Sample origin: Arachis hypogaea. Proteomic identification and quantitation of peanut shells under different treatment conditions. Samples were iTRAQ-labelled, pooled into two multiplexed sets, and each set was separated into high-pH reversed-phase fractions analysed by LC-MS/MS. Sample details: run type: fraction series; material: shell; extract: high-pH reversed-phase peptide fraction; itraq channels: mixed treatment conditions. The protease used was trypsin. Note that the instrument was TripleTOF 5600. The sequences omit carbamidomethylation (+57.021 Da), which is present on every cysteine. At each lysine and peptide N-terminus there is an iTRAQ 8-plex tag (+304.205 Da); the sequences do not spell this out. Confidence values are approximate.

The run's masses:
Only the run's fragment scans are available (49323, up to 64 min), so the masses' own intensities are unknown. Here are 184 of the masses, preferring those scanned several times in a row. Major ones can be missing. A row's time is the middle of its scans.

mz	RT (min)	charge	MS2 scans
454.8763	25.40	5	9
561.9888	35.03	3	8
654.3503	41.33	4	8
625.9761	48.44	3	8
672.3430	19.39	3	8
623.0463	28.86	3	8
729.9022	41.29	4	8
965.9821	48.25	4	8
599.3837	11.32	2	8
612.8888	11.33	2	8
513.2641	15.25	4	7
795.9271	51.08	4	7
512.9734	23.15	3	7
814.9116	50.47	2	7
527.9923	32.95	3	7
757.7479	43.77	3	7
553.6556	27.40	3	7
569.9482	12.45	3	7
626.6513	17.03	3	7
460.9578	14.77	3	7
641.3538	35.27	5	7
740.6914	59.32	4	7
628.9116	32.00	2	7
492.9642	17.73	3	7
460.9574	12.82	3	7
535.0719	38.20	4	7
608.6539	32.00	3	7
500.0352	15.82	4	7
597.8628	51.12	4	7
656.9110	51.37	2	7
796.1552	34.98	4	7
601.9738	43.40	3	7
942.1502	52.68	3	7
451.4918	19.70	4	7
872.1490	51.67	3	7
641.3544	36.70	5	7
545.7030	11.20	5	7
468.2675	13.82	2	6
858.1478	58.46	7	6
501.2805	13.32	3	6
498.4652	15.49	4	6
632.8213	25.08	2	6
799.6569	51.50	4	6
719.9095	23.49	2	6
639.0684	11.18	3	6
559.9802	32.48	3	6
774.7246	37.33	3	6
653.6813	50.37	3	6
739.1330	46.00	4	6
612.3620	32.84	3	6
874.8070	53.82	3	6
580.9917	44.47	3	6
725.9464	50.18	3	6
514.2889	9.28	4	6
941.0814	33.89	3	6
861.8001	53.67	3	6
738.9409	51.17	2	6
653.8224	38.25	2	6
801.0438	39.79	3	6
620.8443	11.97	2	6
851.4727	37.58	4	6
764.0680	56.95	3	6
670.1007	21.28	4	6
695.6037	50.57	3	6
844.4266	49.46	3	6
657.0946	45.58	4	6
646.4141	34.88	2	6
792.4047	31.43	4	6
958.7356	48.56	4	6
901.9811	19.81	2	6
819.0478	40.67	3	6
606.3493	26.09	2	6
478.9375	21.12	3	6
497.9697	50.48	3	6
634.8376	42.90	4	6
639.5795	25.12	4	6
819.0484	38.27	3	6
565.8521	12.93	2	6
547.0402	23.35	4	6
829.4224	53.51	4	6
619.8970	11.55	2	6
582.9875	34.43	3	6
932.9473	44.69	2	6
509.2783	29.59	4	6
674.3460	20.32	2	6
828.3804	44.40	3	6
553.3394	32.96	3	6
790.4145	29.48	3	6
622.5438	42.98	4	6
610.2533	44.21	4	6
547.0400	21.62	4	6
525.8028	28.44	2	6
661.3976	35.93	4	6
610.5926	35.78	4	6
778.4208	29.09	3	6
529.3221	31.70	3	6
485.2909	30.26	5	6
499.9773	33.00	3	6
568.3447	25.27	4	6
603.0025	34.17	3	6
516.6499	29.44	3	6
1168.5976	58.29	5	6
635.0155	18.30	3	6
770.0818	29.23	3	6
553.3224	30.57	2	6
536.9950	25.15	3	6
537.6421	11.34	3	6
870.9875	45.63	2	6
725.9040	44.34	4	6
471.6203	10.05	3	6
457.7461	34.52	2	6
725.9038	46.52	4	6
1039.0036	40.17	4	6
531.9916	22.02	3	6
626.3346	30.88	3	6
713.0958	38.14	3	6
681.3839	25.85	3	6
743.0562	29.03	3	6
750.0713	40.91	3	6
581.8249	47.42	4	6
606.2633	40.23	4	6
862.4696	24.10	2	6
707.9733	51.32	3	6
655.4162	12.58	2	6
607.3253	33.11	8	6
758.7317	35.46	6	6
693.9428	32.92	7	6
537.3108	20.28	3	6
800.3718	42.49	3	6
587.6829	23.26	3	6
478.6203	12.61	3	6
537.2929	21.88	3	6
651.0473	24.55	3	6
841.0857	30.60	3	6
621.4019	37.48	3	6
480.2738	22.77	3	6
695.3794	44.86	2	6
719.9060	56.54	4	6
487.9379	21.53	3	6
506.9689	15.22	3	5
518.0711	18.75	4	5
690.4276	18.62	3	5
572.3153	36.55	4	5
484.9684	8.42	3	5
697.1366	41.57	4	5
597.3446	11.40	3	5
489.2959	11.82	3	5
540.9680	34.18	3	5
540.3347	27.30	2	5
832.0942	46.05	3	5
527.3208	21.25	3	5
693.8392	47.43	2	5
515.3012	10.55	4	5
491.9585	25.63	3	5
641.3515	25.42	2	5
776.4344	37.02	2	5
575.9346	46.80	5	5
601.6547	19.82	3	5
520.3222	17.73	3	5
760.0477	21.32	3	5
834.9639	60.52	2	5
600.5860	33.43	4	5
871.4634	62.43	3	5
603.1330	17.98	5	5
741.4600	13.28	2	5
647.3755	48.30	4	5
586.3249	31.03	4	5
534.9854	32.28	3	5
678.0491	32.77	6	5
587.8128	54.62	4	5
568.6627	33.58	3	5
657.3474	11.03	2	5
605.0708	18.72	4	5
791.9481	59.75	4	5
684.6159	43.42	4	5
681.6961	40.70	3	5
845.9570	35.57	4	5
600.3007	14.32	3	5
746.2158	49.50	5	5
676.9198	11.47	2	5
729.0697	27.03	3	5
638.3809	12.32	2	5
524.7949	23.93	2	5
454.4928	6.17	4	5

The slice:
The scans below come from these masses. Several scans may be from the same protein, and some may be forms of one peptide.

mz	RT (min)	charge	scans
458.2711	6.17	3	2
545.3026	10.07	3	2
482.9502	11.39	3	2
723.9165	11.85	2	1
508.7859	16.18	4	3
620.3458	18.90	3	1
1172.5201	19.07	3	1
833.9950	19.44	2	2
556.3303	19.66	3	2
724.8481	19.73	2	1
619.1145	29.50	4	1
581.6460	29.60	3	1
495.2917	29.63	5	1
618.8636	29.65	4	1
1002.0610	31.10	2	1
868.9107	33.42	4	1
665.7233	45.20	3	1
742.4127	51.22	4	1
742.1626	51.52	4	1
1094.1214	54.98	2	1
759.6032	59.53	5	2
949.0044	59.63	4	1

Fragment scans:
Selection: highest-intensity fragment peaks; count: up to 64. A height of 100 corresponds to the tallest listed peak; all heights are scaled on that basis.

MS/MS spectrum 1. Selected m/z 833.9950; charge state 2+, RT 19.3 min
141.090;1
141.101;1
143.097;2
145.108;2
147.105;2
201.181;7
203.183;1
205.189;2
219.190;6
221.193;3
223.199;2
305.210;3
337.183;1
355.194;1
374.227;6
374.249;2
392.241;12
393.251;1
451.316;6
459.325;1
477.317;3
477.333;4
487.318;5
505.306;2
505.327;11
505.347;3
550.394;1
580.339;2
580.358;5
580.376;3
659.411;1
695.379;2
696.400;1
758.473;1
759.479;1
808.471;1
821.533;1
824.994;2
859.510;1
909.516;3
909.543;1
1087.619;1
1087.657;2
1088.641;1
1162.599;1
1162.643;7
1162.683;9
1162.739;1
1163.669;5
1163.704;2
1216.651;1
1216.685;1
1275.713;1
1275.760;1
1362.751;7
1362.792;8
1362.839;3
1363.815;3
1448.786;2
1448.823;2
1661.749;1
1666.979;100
Fragment assignments:
  451.316 y1
  580.358 y2
  695.379 y3
  808.471 y4
  909.516 y5
  1162.643 y8
  1275.760 y9
  392.241 b1
  505.327 b2
  659.411 b4
  758.473 b5
  859.510 b6
  1087.619 b8
  1216.685 b9
  487.318 b2-H2O
  477.333 a2
  824.994 precursor-H2O(2+)
  1666.979 precursor
  355.194 int. PGVT
  305.210 whole tag
Potential peptides:
#1 SLPGVTIDEK | very strong

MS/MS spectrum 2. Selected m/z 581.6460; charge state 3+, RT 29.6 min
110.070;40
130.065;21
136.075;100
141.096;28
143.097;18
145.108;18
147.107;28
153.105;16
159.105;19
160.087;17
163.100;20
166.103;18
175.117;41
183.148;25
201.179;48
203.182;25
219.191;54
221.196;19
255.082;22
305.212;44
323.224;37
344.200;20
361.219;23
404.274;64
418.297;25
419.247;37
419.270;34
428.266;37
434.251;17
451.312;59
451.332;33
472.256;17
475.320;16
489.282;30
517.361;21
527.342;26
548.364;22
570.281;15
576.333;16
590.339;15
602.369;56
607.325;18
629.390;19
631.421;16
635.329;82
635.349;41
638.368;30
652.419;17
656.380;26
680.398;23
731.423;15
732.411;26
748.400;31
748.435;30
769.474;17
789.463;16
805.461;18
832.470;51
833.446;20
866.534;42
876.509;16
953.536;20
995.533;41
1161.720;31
Fragment assignments:
  175.117 y1
  361.219 y3
  489.282 y4
  602.369 y5
  995.533 y8
  419.247 b1
  635.329 b3
  748.400 b4
  472.256 y4-NH3
  607.325 a3
  136.075 immonium Y
  305.212 whole tag
Potential peptides:
#1 NSELYTELQSVR | very strong

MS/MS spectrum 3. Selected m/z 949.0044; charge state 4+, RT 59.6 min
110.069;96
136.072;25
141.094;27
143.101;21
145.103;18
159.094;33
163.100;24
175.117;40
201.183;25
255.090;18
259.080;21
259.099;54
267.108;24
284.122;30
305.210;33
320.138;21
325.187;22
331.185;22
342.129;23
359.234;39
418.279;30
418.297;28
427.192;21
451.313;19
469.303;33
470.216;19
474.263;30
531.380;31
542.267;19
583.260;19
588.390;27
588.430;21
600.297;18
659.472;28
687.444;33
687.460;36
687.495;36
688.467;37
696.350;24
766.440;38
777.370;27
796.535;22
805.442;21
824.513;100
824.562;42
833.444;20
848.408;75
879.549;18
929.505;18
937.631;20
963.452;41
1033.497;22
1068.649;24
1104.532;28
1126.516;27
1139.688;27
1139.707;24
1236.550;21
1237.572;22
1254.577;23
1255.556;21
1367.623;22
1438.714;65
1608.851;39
Fragment assignments:
  175.117 y1
  359.234 y3
  474.263 y4
  777.370 y7
  848.408 y8
  963.452 y9
  1126.516 y10
  1254.577 y11
  1367.623 y12
  418.297 b1
  531.380 b2
  687.460 b4
  824.513 b5
  937.631 b6
  469.303 b6(2+)
  1068.649 b7
  1139.688 b8
  1236.550 y11-H2O
  659.472 a4
  796.535 a5
  110.069 immonium H
  305.210 whole tag
Potential peptides:
#1 ILGVHIMAPNAGELIHEAAIALQYDASSEDIAR | very strong

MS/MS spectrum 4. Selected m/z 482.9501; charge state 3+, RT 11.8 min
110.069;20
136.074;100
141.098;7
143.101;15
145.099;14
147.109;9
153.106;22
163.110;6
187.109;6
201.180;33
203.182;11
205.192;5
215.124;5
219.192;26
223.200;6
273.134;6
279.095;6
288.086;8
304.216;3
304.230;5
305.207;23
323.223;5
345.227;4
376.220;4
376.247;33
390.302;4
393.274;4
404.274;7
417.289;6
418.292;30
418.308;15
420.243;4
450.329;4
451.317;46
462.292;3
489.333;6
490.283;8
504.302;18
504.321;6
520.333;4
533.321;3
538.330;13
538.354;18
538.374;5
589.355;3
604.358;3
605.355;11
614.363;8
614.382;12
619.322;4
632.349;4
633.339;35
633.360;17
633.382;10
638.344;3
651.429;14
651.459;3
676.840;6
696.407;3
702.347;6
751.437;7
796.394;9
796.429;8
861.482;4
Fragment assignments:
  451.317 y1
  538.354 y2
  651.429 y3
  376.247 b1
  504.302 b2
  633.360 b3
  796.429 b4
  520.333 y2-H2O
  605.355 a3
  136.074 immonium Y
Potential peptides:
#1 AQEYLSK | very strong

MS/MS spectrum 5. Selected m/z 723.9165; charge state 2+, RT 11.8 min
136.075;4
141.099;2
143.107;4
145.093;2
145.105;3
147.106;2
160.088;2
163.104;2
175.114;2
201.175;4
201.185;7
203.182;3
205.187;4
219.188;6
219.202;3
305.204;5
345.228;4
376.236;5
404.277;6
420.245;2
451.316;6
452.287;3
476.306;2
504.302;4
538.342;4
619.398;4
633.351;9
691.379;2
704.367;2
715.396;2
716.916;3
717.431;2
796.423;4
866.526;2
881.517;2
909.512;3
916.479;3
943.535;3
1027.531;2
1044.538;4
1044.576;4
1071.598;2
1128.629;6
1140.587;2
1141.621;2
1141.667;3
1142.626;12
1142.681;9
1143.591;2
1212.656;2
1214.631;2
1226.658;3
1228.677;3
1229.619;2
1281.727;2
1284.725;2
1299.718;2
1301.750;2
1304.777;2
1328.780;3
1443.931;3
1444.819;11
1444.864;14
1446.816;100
The same neutral mass as scan 4, in a different charge state and at about the same time. Recurring here: that scan's b2, b3, b4, y1 and y2.
Fragment assignments:
  451.316 y1
  538.342 y2
  943.535 y5
  1071.598 y6
  504.302 b2
  633.351 b3
  796.423 b4
  909.512 b5
  476.306 a2
  136.075 immonium Y
Potential peptides:
#1 AQEYLSK | strong

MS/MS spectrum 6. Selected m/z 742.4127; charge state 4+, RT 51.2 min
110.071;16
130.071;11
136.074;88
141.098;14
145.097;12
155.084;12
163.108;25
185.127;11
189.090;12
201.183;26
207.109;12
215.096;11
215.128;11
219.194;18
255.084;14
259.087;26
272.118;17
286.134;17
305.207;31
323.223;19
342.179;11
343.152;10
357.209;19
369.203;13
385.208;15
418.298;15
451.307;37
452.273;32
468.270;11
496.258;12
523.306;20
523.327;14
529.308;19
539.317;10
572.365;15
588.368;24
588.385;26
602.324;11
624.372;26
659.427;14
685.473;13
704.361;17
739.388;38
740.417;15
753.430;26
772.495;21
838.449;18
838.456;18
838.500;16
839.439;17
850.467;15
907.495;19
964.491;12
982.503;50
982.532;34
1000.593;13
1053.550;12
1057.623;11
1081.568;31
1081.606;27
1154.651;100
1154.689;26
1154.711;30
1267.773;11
Fragment assignments:
  588.385 y2
  659.427 y3
  772.495 y4
  1000.593 y6
  1057.623 y7
  529.308 y7(2+)
  1154.651 y8
  1267.773 y9
  452.273 b1
  523.327 b2
  624.372 b3
  739.388 b4
  838.456 b5
  982.503 b7
  1081.568 b8
  907.495 b6-H2O
  964.491 b7-H2O
  185.127 int. AI
  385.208 int. IGDV
  496.258 int. PGPML
  110.071 immonium H
  136.074 immonium Y
Potential peptides:
#1 FATN[Deamidated]VSGVYAIGDVIPGPMLAHK | very strong

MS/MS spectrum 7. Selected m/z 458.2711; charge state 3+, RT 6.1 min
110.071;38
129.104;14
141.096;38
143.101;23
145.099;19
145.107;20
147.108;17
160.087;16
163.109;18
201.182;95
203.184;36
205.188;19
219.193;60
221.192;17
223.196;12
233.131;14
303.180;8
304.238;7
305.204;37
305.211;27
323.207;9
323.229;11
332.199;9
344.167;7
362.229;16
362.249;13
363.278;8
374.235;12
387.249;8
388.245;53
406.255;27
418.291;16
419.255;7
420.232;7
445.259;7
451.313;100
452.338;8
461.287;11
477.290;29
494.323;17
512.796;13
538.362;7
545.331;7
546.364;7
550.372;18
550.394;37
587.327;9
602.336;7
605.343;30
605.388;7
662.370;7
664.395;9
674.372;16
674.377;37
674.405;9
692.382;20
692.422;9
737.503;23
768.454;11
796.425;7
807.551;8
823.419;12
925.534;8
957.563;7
Fragment assignments:
  451.313 y1
  550.372 y2
  768.454 y4
  406.255 b1
  477.290 b2
  605.343 b3
  692.382 b4
  823.419 b5
  664.395 y3-NH3
  674.377 b4-H2O
  305.211 whole tag
Potential peptides:
#1 TAQSMVK | very strong

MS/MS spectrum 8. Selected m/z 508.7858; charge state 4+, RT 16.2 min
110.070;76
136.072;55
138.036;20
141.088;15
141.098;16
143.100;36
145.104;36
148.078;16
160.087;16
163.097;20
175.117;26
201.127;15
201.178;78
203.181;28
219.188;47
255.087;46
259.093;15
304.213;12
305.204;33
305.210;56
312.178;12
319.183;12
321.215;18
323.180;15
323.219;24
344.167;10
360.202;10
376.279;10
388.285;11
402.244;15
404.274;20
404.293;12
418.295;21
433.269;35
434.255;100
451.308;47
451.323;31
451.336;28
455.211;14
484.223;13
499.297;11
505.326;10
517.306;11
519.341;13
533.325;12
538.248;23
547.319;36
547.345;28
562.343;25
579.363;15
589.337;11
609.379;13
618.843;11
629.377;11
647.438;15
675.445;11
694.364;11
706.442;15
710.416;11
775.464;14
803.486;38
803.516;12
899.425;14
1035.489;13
Fragment assignments:
  451.323 y1
  609.379 y3
  706.442 y4
  803.486 y5
  402.244 y5(2+)
  434.255 b1
  547.345 b2
  775.464 b4
  519.341 a2
  110.070 immonium H
  305.210 whole tag
Potential peptides:
#1 ELVEYGPHPPTGK | very strong

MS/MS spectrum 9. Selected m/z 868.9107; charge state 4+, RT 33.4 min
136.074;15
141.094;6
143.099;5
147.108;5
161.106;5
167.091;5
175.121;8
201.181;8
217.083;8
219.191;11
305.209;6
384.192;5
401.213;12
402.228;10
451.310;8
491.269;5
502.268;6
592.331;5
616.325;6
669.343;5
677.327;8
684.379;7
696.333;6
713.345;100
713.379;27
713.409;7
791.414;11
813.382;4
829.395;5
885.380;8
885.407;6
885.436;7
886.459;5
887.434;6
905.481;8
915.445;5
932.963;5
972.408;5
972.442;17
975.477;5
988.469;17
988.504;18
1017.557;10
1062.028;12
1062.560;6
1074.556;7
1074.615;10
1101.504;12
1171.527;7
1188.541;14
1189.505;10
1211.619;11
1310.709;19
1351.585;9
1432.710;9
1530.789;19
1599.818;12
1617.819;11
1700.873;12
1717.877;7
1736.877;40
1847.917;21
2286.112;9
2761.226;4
Fragment assignments:
  175.121 y1
  401.213 y3
  502.268 y4
  713.345 y6
  885.407 y8
  972.442 y9
  1351.585 y12
  972.408 y17(2+)
  491.269 b2
  1717.877 b14
  384.192 y3-NH3
  696.333 y6-NH3
  886.459 b6-NH3
  1599.818 b13-NH3
  1700.873 b14-NH3
  915.445 b15-NH3(2+)
  136.074 immonium Y
Potential peptides:
#1 GEGQNLLGHVGYSTEQFYSESGDPNTPQ[Deamidated]R | moderate

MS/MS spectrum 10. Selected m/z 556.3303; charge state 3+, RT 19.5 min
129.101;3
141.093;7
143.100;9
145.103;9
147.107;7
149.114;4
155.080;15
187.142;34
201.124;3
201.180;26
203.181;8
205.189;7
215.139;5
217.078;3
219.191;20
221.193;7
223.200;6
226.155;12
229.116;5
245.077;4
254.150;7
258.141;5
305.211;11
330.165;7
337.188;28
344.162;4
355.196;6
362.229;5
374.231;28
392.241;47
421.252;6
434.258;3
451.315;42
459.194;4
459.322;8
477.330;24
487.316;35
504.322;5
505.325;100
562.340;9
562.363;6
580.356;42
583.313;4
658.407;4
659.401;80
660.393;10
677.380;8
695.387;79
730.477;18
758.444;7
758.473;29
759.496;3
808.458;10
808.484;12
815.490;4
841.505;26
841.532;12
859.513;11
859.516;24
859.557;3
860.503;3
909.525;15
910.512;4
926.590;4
The same neutral mass as scan 1, at another charge and at about the same time. The peaks in common include scan 1's b4, b5, b6, y1, y2, y3, y4 and y5.
Fragment assignments:
  451.315 y1
  580.356 y2
  695.387 y3
  808.484 y4
  909.525 y5
  392.241 b1
  505.325 b2
  659.401 b4
  758.473 b5
  859.516 b6
  562.340 y2-H2O
  677.380 y3-H2O
  487.316 b2-H2O
  841.505 b6-H2O
  477.330 a2
  730.477 a5
  155.080 int. PG
  187.142 int. TI-CO
  201.124 int. VT
  215.139 int. TI
  229.116 int. ID
  245.077 int. DE
  254.150 int. PGV
  330.165 int. TID
  355.196 int. PGVT
  305.211 whole tag
Potential peptides:
#1 SLPGVTIDEK | very strong

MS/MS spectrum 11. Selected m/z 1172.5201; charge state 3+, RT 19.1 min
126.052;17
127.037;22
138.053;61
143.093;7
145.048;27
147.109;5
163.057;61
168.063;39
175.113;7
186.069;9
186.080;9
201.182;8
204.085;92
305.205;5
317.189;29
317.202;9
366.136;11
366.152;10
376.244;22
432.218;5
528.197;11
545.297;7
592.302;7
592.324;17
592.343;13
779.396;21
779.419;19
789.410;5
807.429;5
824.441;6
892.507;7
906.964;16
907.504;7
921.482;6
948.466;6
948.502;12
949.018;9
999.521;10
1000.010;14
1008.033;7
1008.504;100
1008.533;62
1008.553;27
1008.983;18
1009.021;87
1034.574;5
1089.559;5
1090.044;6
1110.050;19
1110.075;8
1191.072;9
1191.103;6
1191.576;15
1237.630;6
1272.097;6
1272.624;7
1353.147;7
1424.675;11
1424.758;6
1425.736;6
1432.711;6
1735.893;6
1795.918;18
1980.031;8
Fragment assignments:
  317.189 y3
  432.218 y4
  545.297 y5
  779.396 y7
  376.244 b1
  592.324 b3
  789.410 b5-H2O
  138.053 oxonium HexNAc fragment
  168.063 oxonium HexNAc-2H2O
  204.085 oxonium HexNAc
  366.136 oxonium HexHexNAc
  528.197 oxonium Hex2HexNAc
  906.964 Y0(2+)
  1008.504 Y1(2+)
  1110.050 Y2(2+)
  1191.072 Y3(2+)
  1272.097 Y4(2+)
  1353.147 Y5(2+)
  1191.576 Y3(2+) isotope
Potential peptides:
#1 ATDSQNISFLDAAR plus an N-glycan near 1703 Da; its composition is open | strong

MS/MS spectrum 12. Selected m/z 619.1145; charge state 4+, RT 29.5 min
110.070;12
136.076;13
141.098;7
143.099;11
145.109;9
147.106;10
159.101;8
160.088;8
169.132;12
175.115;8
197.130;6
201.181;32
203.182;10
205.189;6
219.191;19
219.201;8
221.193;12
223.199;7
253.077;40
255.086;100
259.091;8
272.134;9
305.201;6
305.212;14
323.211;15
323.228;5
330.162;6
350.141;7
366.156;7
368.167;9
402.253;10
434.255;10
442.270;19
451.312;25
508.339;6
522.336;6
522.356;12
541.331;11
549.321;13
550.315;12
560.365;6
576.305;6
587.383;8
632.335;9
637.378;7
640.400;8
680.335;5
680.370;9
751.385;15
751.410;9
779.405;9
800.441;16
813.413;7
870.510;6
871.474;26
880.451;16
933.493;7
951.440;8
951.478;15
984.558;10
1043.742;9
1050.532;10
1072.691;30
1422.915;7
Fragment assignments:
  402.253 y3
  549.321 y4
  751.385 y6
  880.451 y7
  951.478 y8
  1050.532 y9
  442.270 b1
  541.331 b2
  640.400 b3
  1072.691 b4
  1422.915 b8
  272.134 y2-NH3
  587.383 int. KPG
  110.070 immonium H
  305.212 whole tag
Potential peptides:
#1 HVVKPGPVVAEAMFLNR at M+1 | very strong

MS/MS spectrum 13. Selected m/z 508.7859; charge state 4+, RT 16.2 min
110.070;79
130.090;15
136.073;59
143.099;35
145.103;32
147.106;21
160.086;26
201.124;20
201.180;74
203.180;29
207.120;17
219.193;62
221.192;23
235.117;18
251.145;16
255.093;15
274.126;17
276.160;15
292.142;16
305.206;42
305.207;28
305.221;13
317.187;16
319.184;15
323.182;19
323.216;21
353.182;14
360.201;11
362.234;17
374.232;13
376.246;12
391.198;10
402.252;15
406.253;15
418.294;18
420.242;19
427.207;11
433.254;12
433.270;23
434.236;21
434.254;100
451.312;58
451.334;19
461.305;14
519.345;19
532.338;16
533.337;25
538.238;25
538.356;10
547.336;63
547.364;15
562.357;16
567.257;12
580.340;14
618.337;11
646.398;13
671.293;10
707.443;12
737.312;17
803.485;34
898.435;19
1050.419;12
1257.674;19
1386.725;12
The same precursor as scan 8 and at about the same time. Shared peaks include scan 8's b1, b2, y1, y5 and y5(2+).
Fragment assignments:
  451.312 y1
  803.485 y5
  402.252 y5(2+)
  1257.674 y9
  1386.725 y10
  434.254 b1
  547.336 b2
  646.398 b3
  406.253 a1
  519.345 a2
  353.182 int. PPTG
  110.070 immonium H
  136.073 immonium Y
  305.207 whole tag
Potential peptides:
#1 ELVEYGPHPPTGK | very strong

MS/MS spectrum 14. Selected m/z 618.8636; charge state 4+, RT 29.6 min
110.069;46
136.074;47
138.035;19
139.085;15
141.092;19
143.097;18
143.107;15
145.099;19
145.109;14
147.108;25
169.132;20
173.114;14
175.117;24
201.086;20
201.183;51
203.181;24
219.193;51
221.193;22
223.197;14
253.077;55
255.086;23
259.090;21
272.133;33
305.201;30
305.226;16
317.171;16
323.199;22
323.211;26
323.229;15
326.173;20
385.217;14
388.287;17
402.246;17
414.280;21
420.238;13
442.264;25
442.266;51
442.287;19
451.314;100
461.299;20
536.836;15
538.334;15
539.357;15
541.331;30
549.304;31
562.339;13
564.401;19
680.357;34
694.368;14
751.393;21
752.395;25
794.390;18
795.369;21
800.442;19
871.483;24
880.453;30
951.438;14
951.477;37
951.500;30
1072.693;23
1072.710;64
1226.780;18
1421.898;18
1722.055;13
Fragment assignments:
  175.117 y1
  402.246 y3
  549.304 y4
  680.357 y5
  751.393 y6
  951.477 y8
  442.266 b1
  541.331 b2
  1072.710 b4
  1226.780 b6
  1722.055 b11
  272.133 y2-NH3
  385.217 y3-NH3
  414.280 a1
  110.069 immonium H
Potential peptides:
#1 HVVKPGPVVAEAMFLNR | very strong

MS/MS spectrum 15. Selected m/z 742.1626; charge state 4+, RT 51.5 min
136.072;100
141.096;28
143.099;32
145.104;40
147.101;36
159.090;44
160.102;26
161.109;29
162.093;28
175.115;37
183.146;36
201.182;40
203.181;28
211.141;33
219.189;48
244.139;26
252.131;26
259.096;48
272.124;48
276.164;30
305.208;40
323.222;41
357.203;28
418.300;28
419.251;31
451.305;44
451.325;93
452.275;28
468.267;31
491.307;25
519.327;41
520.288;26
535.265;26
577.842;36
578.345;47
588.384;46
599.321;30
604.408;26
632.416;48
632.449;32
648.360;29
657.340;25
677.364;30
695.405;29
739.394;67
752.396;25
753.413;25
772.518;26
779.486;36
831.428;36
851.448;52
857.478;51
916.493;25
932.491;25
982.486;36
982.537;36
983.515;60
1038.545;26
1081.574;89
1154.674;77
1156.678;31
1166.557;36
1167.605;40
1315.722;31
Fragment assignments:
  451.325 y1
  588.384 y2
  772.518 y4
  452.275 y5(2+)
  1154.674 y8
  577.842 y8(2+)
  578.345 y8(2+) isotope
Potential peptides:
#1 FATNVSGVYAIGDVIPGPMLAHK | weak

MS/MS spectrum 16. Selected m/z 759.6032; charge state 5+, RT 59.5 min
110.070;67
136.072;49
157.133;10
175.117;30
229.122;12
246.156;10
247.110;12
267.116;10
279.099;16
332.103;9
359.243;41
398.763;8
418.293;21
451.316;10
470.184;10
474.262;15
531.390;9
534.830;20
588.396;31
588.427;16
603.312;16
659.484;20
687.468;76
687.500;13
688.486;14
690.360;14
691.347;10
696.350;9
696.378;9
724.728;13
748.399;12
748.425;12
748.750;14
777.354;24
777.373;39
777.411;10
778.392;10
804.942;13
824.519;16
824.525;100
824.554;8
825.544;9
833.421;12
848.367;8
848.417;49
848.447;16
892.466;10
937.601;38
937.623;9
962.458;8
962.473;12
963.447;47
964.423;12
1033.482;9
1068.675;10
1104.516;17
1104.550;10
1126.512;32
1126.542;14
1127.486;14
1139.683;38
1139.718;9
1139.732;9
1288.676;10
Against scan 3, this peptide measures about 0.99 Da heavier. Shared peaks include that scan's b8, y1, y3, y4, y7, y8, y9 and y10.
Fragment assignments:
  175.117 y1
  246.156 y2
  359.243 y3
  474.262 y4
  603.312 y5
  777.373 y7
  848.417 y8
  963.447 y9
  1126.512 y10
  418.293 b1
  531.390 b2
  588.396 b3
  687.468 b4
  824.525 b5
  937.623 b6
  1068.675 b7
  534.830 b7(2+)
  1139.683 b8
  804.942 b13(2+)
  724.728 b18(3+)
  748.399 b19(3+)
  229.122 y4-NH3(2+)
  279.099 int. YD
  110.070 immonium H
Potential peptides:
#1 ILGVHIMAPN[Deamidated]AGELIHEAAIALQYDASSEDIAR | moderate
#2 ILGVHIMAPNAGELIHEAAIALQYDASSEDIAR at M+1 | very weak

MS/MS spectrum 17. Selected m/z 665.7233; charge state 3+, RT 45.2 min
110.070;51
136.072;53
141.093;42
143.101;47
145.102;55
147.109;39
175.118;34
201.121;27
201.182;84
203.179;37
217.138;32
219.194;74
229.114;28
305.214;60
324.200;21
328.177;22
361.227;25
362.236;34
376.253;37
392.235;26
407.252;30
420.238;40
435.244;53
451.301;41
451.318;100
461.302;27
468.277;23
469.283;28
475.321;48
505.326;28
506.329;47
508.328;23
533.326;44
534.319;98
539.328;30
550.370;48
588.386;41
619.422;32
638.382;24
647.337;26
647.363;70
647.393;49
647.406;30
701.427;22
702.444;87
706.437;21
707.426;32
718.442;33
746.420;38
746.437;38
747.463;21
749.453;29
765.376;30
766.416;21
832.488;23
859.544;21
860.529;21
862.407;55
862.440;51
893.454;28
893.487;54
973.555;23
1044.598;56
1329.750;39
Fragment assignments:
  451.318 y1
  707.426 y4
  420.238 b1
  533.326 b2
  647.363 b3
  746.437 b4
  973.555 b6
  1044.598 b7
  505.326 a2
  718.442 a4
  305.214 whole tag
Potential peptides:
#1 DLNVLNAMLGAQK | strong

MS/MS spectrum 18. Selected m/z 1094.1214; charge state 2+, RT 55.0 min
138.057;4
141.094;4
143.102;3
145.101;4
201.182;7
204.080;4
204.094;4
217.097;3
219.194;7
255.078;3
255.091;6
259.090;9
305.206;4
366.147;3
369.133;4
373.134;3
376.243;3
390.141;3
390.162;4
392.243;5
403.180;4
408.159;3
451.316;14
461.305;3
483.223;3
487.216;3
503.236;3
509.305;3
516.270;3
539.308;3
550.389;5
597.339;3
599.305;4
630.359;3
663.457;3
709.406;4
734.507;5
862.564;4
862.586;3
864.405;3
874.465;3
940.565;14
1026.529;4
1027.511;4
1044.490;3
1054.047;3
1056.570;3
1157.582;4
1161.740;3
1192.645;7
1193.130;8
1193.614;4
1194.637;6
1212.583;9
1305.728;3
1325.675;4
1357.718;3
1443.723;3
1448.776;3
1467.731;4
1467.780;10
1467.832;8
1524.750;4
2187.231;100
Fragment assignments:
  451.316 y1
  550.389 y2
  734.507 y4
  862.564 y5
  1161.740 y7
  392.243 b1
  539.308 b2
  709.406 b4
  1212.583 b8
  1325.675 b9
  1524.750 b11
  630.359 y8-NH3(2+)
  2187.231 precursor
Potential peptides:
#1 SFGLSDDWIQALVK | very strong

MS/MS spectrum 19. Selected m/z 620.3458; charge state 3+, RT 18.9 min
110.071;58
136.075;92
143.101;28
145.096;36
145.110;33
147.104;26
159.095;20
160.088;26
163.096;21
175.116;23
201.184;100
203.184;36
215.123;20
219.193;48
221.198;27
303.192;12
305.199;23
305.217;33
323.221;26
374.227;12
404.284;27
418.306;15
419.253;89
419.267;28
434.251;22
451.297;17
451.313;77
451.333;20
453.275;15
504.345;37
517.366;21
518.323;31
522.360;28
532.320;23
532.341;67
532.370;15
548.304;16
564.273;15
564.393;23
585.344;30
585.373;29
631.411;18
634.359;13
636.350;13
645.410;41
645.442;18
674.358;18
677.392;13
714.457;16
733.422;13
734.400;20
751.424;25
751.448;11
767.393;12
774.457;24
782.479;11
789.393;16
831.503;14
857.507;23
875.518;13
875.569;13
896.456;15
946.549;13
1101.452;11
Fragment assignments:
  451.313 y1
  522.360 y2
  419.253 b1
  532.341 b2
  774.457 b4
  875.518 b5
  946.549 b6
  733.422 y4-NH3
  857.507 b5-H2O
  504.345 a2
  136.075 immonium Y
Potential peptides:
#1 NLLETAYNNAK | strong

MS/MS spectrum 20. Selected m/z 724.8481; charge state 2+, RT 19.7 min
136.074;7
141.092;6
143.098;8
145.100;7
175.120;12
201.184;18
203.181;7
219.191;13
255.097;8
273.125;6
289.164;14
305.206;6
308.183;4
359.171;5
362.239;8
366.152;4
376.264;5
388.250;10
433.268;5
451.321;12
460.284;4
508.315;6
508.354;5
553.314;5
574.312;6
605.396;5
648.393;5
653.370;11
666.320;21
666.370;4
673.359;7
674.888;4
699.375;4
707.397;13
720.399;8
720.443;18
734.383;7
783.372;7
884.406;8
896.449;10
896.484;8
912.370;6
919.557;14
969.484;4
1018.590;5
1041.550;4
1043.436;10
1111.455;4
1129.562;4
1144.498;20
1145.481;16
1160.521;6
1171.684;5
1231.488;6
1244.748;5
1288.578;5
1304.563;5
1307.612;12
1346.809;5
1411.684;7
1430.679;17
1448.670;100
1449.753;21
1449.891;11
Fragment assignments:
  175.120 y1
  289.164 y2
  666.320 y5
  1043.436 y8
  783.372 b4
  884.406 b5
  1160.521 b7
Potential peptides:
#1 TMMDTFENR | moderate

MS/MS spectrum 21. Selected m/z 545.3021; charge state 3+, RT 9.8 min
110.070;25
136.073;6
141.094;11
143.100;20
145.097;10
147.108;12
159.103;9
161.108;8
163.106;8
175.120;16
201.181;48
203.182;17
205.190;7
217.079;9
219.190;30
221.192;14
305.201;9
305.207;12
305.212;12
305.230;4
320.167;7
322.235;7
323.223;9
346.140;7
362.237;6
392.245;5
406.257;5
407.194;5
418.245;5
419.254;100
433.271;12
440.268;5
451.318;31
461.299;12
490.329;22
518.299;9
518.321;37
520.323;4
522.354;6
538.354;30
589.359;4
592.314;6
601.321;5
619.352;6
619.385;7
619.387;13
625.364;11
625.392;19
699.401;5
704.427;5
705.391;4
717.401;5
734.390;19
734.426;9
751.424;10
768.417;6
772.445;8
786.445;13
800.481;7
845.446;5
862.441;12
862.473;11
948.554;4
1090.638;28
Fragment assignments:
  451.318 y1
  538.354 y2
  625.392 y3
  772.445 y4
  419.254 b1
  518.321 b2
  734.390 b4
  862.473 b5
  845.446 b5-NH3
  490.329 a2
  305.212 whole tag
Potential peptides:
#1 NVTDQFSSK | strong

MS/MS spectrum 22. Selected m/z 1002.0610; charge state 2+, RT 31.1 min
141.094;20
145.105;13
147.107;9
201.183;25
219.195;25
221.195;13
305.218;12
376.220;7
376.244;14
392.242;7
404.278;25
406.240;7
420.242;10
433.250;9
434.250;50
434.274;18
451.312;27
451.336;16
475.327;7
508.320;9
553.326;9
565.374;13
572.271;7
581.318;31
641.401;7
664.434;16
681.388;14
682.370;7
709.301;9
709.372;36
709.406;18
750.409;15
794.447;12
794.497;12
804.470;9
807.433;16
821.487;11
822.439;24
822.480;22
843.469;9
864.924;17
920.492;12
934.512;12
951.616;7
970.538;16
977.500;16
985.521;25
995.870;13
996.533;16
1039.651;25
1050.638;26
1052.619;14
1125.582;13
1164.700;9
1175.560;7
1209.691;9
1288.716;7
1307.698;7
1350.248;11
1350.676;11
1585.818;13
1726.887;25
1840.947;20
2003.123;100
Fragment assignments: no ion series assigned
Potential peptides: unassigned

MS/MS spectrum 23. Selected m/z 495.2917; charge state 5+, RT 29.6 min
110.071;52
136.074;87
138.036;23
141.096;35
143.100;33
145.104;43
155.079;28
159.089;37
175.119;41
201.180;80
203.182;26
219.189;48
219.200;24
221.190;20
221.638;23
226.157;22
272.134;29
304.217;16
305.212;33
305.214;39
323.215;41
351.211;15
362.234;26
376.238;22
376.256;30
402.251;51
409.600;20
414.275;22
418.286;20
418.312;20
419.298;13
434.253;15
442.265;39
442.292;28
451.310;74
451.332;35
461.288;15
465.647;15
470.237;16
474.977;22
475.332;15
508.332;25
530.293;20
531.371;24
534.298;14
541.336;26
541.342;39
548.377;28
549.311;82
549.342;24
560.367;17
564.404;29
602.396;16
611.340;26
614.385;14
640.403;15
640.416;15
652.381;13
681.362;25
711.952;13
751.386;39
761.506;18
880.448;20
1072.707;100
Same neutral mass as scan 14, in a different charge state and at about the same time. The peaks in common include that scan's b1, b2, b4, y1, y3, y4 and y6.
Fragment assignments:
  175.119 y1
  402.251 y3
  549.311 y4
  751.386 y6
  880.448 y7
  442.265 b1
  221.638 b1(2+)
  541.342 b2
  640.403 b3
  1072.707 b4
  409.600 b6(3+)
  711.952 b8(2+)
  474.977 b8(3+)
  272.134 y2-NH3
  414.275 a1
  110.071 immonium H
  305.212 whole tag
Potential peptides:
#1 HVVKPGPVVAEAMFLNR | very strong

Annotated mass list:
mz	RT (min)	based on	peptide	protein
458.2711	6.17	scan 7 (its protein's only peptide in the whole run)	TAQSMVK	pectinesterase (A0A445DSJ9) (rests on one peptide)
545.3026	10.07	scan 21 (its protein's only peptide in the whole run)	NVTDQFSSK	Uncharacterized protein (A0A444Z810) (rests on one peptide)
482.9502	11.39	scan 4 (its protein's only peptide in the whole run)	AQEYLSK	GDSL esterase/lipase (A0A445BCB9) (rests on one peptide)
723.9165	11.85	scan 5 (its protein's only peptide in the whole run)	AQEYLSK	GDSL esterase/lipase (A0A445BCB9) (rests on one peptide)
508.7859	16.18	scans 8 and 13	ELVEYGPHPPTGK	DNA-directed RNA polymerase subunit (A0A444WUU3)
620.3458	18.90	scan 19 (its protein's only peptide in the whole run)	NLLETAYNNAK	C2H2-type domain-containing protein (A0A445C8I5) (rests on one peptide)
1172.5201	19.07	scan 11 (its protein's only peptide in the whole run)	ATDSQNISFLDAAR carrying about 1703 Da of N-glycan of unsettled composition	Ureidoglycolate hydrolase (A0A444XQR9) (rests on one peptide)
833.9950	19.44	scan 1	SLPGVTIDEK	Dihydrolipoyl dehydrogenase (A0A445AW73)
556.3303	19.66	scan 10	SLPGVTIDEK	Dihydrolipoyl dehydrogenase (A0A445AW73)
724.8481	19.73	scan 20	TMMDTFENR (uncertain)	DNA-directed RNA polymerase subunit (A0A444WUU3), if the peptide is right
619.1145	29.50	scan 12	HVVKPGPVVAEAMFLNR at M+1	Pro-apoptotic serine protease NMA111 (A0A445DQH7)
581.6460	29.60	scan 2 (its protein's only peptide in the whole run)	NSELYTELQSVR	ACB domain-containing protein (A0A445CNH9) (rests on one peptide)
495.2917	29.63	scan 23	HVVKPGPVVAEAMFLNR	Pro-apoptotic serine protease NMA111 (A0A445DQH7)
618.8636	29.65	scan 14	HVVKPGPVVAEAMFLNR	Pro-apoptotic serine protease NMA111 (A0A445DQH7)
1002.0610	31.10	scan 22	no label	-
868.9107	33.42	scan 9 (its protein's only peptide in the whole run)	GEGQNLLGHVGYSTEQFYSESGDPNTPQ[Deamidated]R (uncertain)	Bark storage protein A (A0A444XRU2), if the peptide is right (rests on one peptide)
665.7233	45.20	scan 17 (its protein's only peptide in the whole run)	DLNVLNAMLGAQK	AAA+ ATPase domain-containing protein (A0A445DYN0) (rests on one peptide)
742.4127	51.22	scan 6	FATN[Deamidated]VSGVYAIGDVIPGPMLAHK	Dihydrolipoyl dehydrogenase (A0A445AW73)
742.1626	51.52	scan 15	FATNVSGVYAIGDVIPGPMLAHK (uncertain)	Dihydrolipoyl dehydrogenase (A0A445AW73), if the peptide is right
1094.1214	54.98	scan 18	SFGLSDDWIQALVK	Pro-apoptotic serine protease NMA111 (A0A445DQH7)
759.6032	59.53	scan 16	ILGVHIMAPN[Deamidated]AGELIHEAAIALQYDASSEDIAR (uncertain)	Dihydrolipoyl dehydrogenase (A0A445AW73)
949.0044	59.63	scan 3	ILGVHIMAPNAGELIHEAAIALQYDASSEDIAR	Dihydrolipoyl dehydrogenase (A0A445AW73)

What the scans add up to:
- Scans 1, 3, 6, 10 and 16: 3 peptides of Dihydrolipoyl dehydrogenase (Ahy_B01g055422, A0A445AW73). These scans cover residues 192-201, 344-366 and 451-483 of its 509 residues. Scan 15 may belong here too.
- Scans 12, 14, 18 and 23: 2 peptides of Pro-apoptotic serine protease NMA111 (Ahy_A03g011350, A0A445DQH7). These scans cover residues 97-113 and 884-897 of its 1113 residues.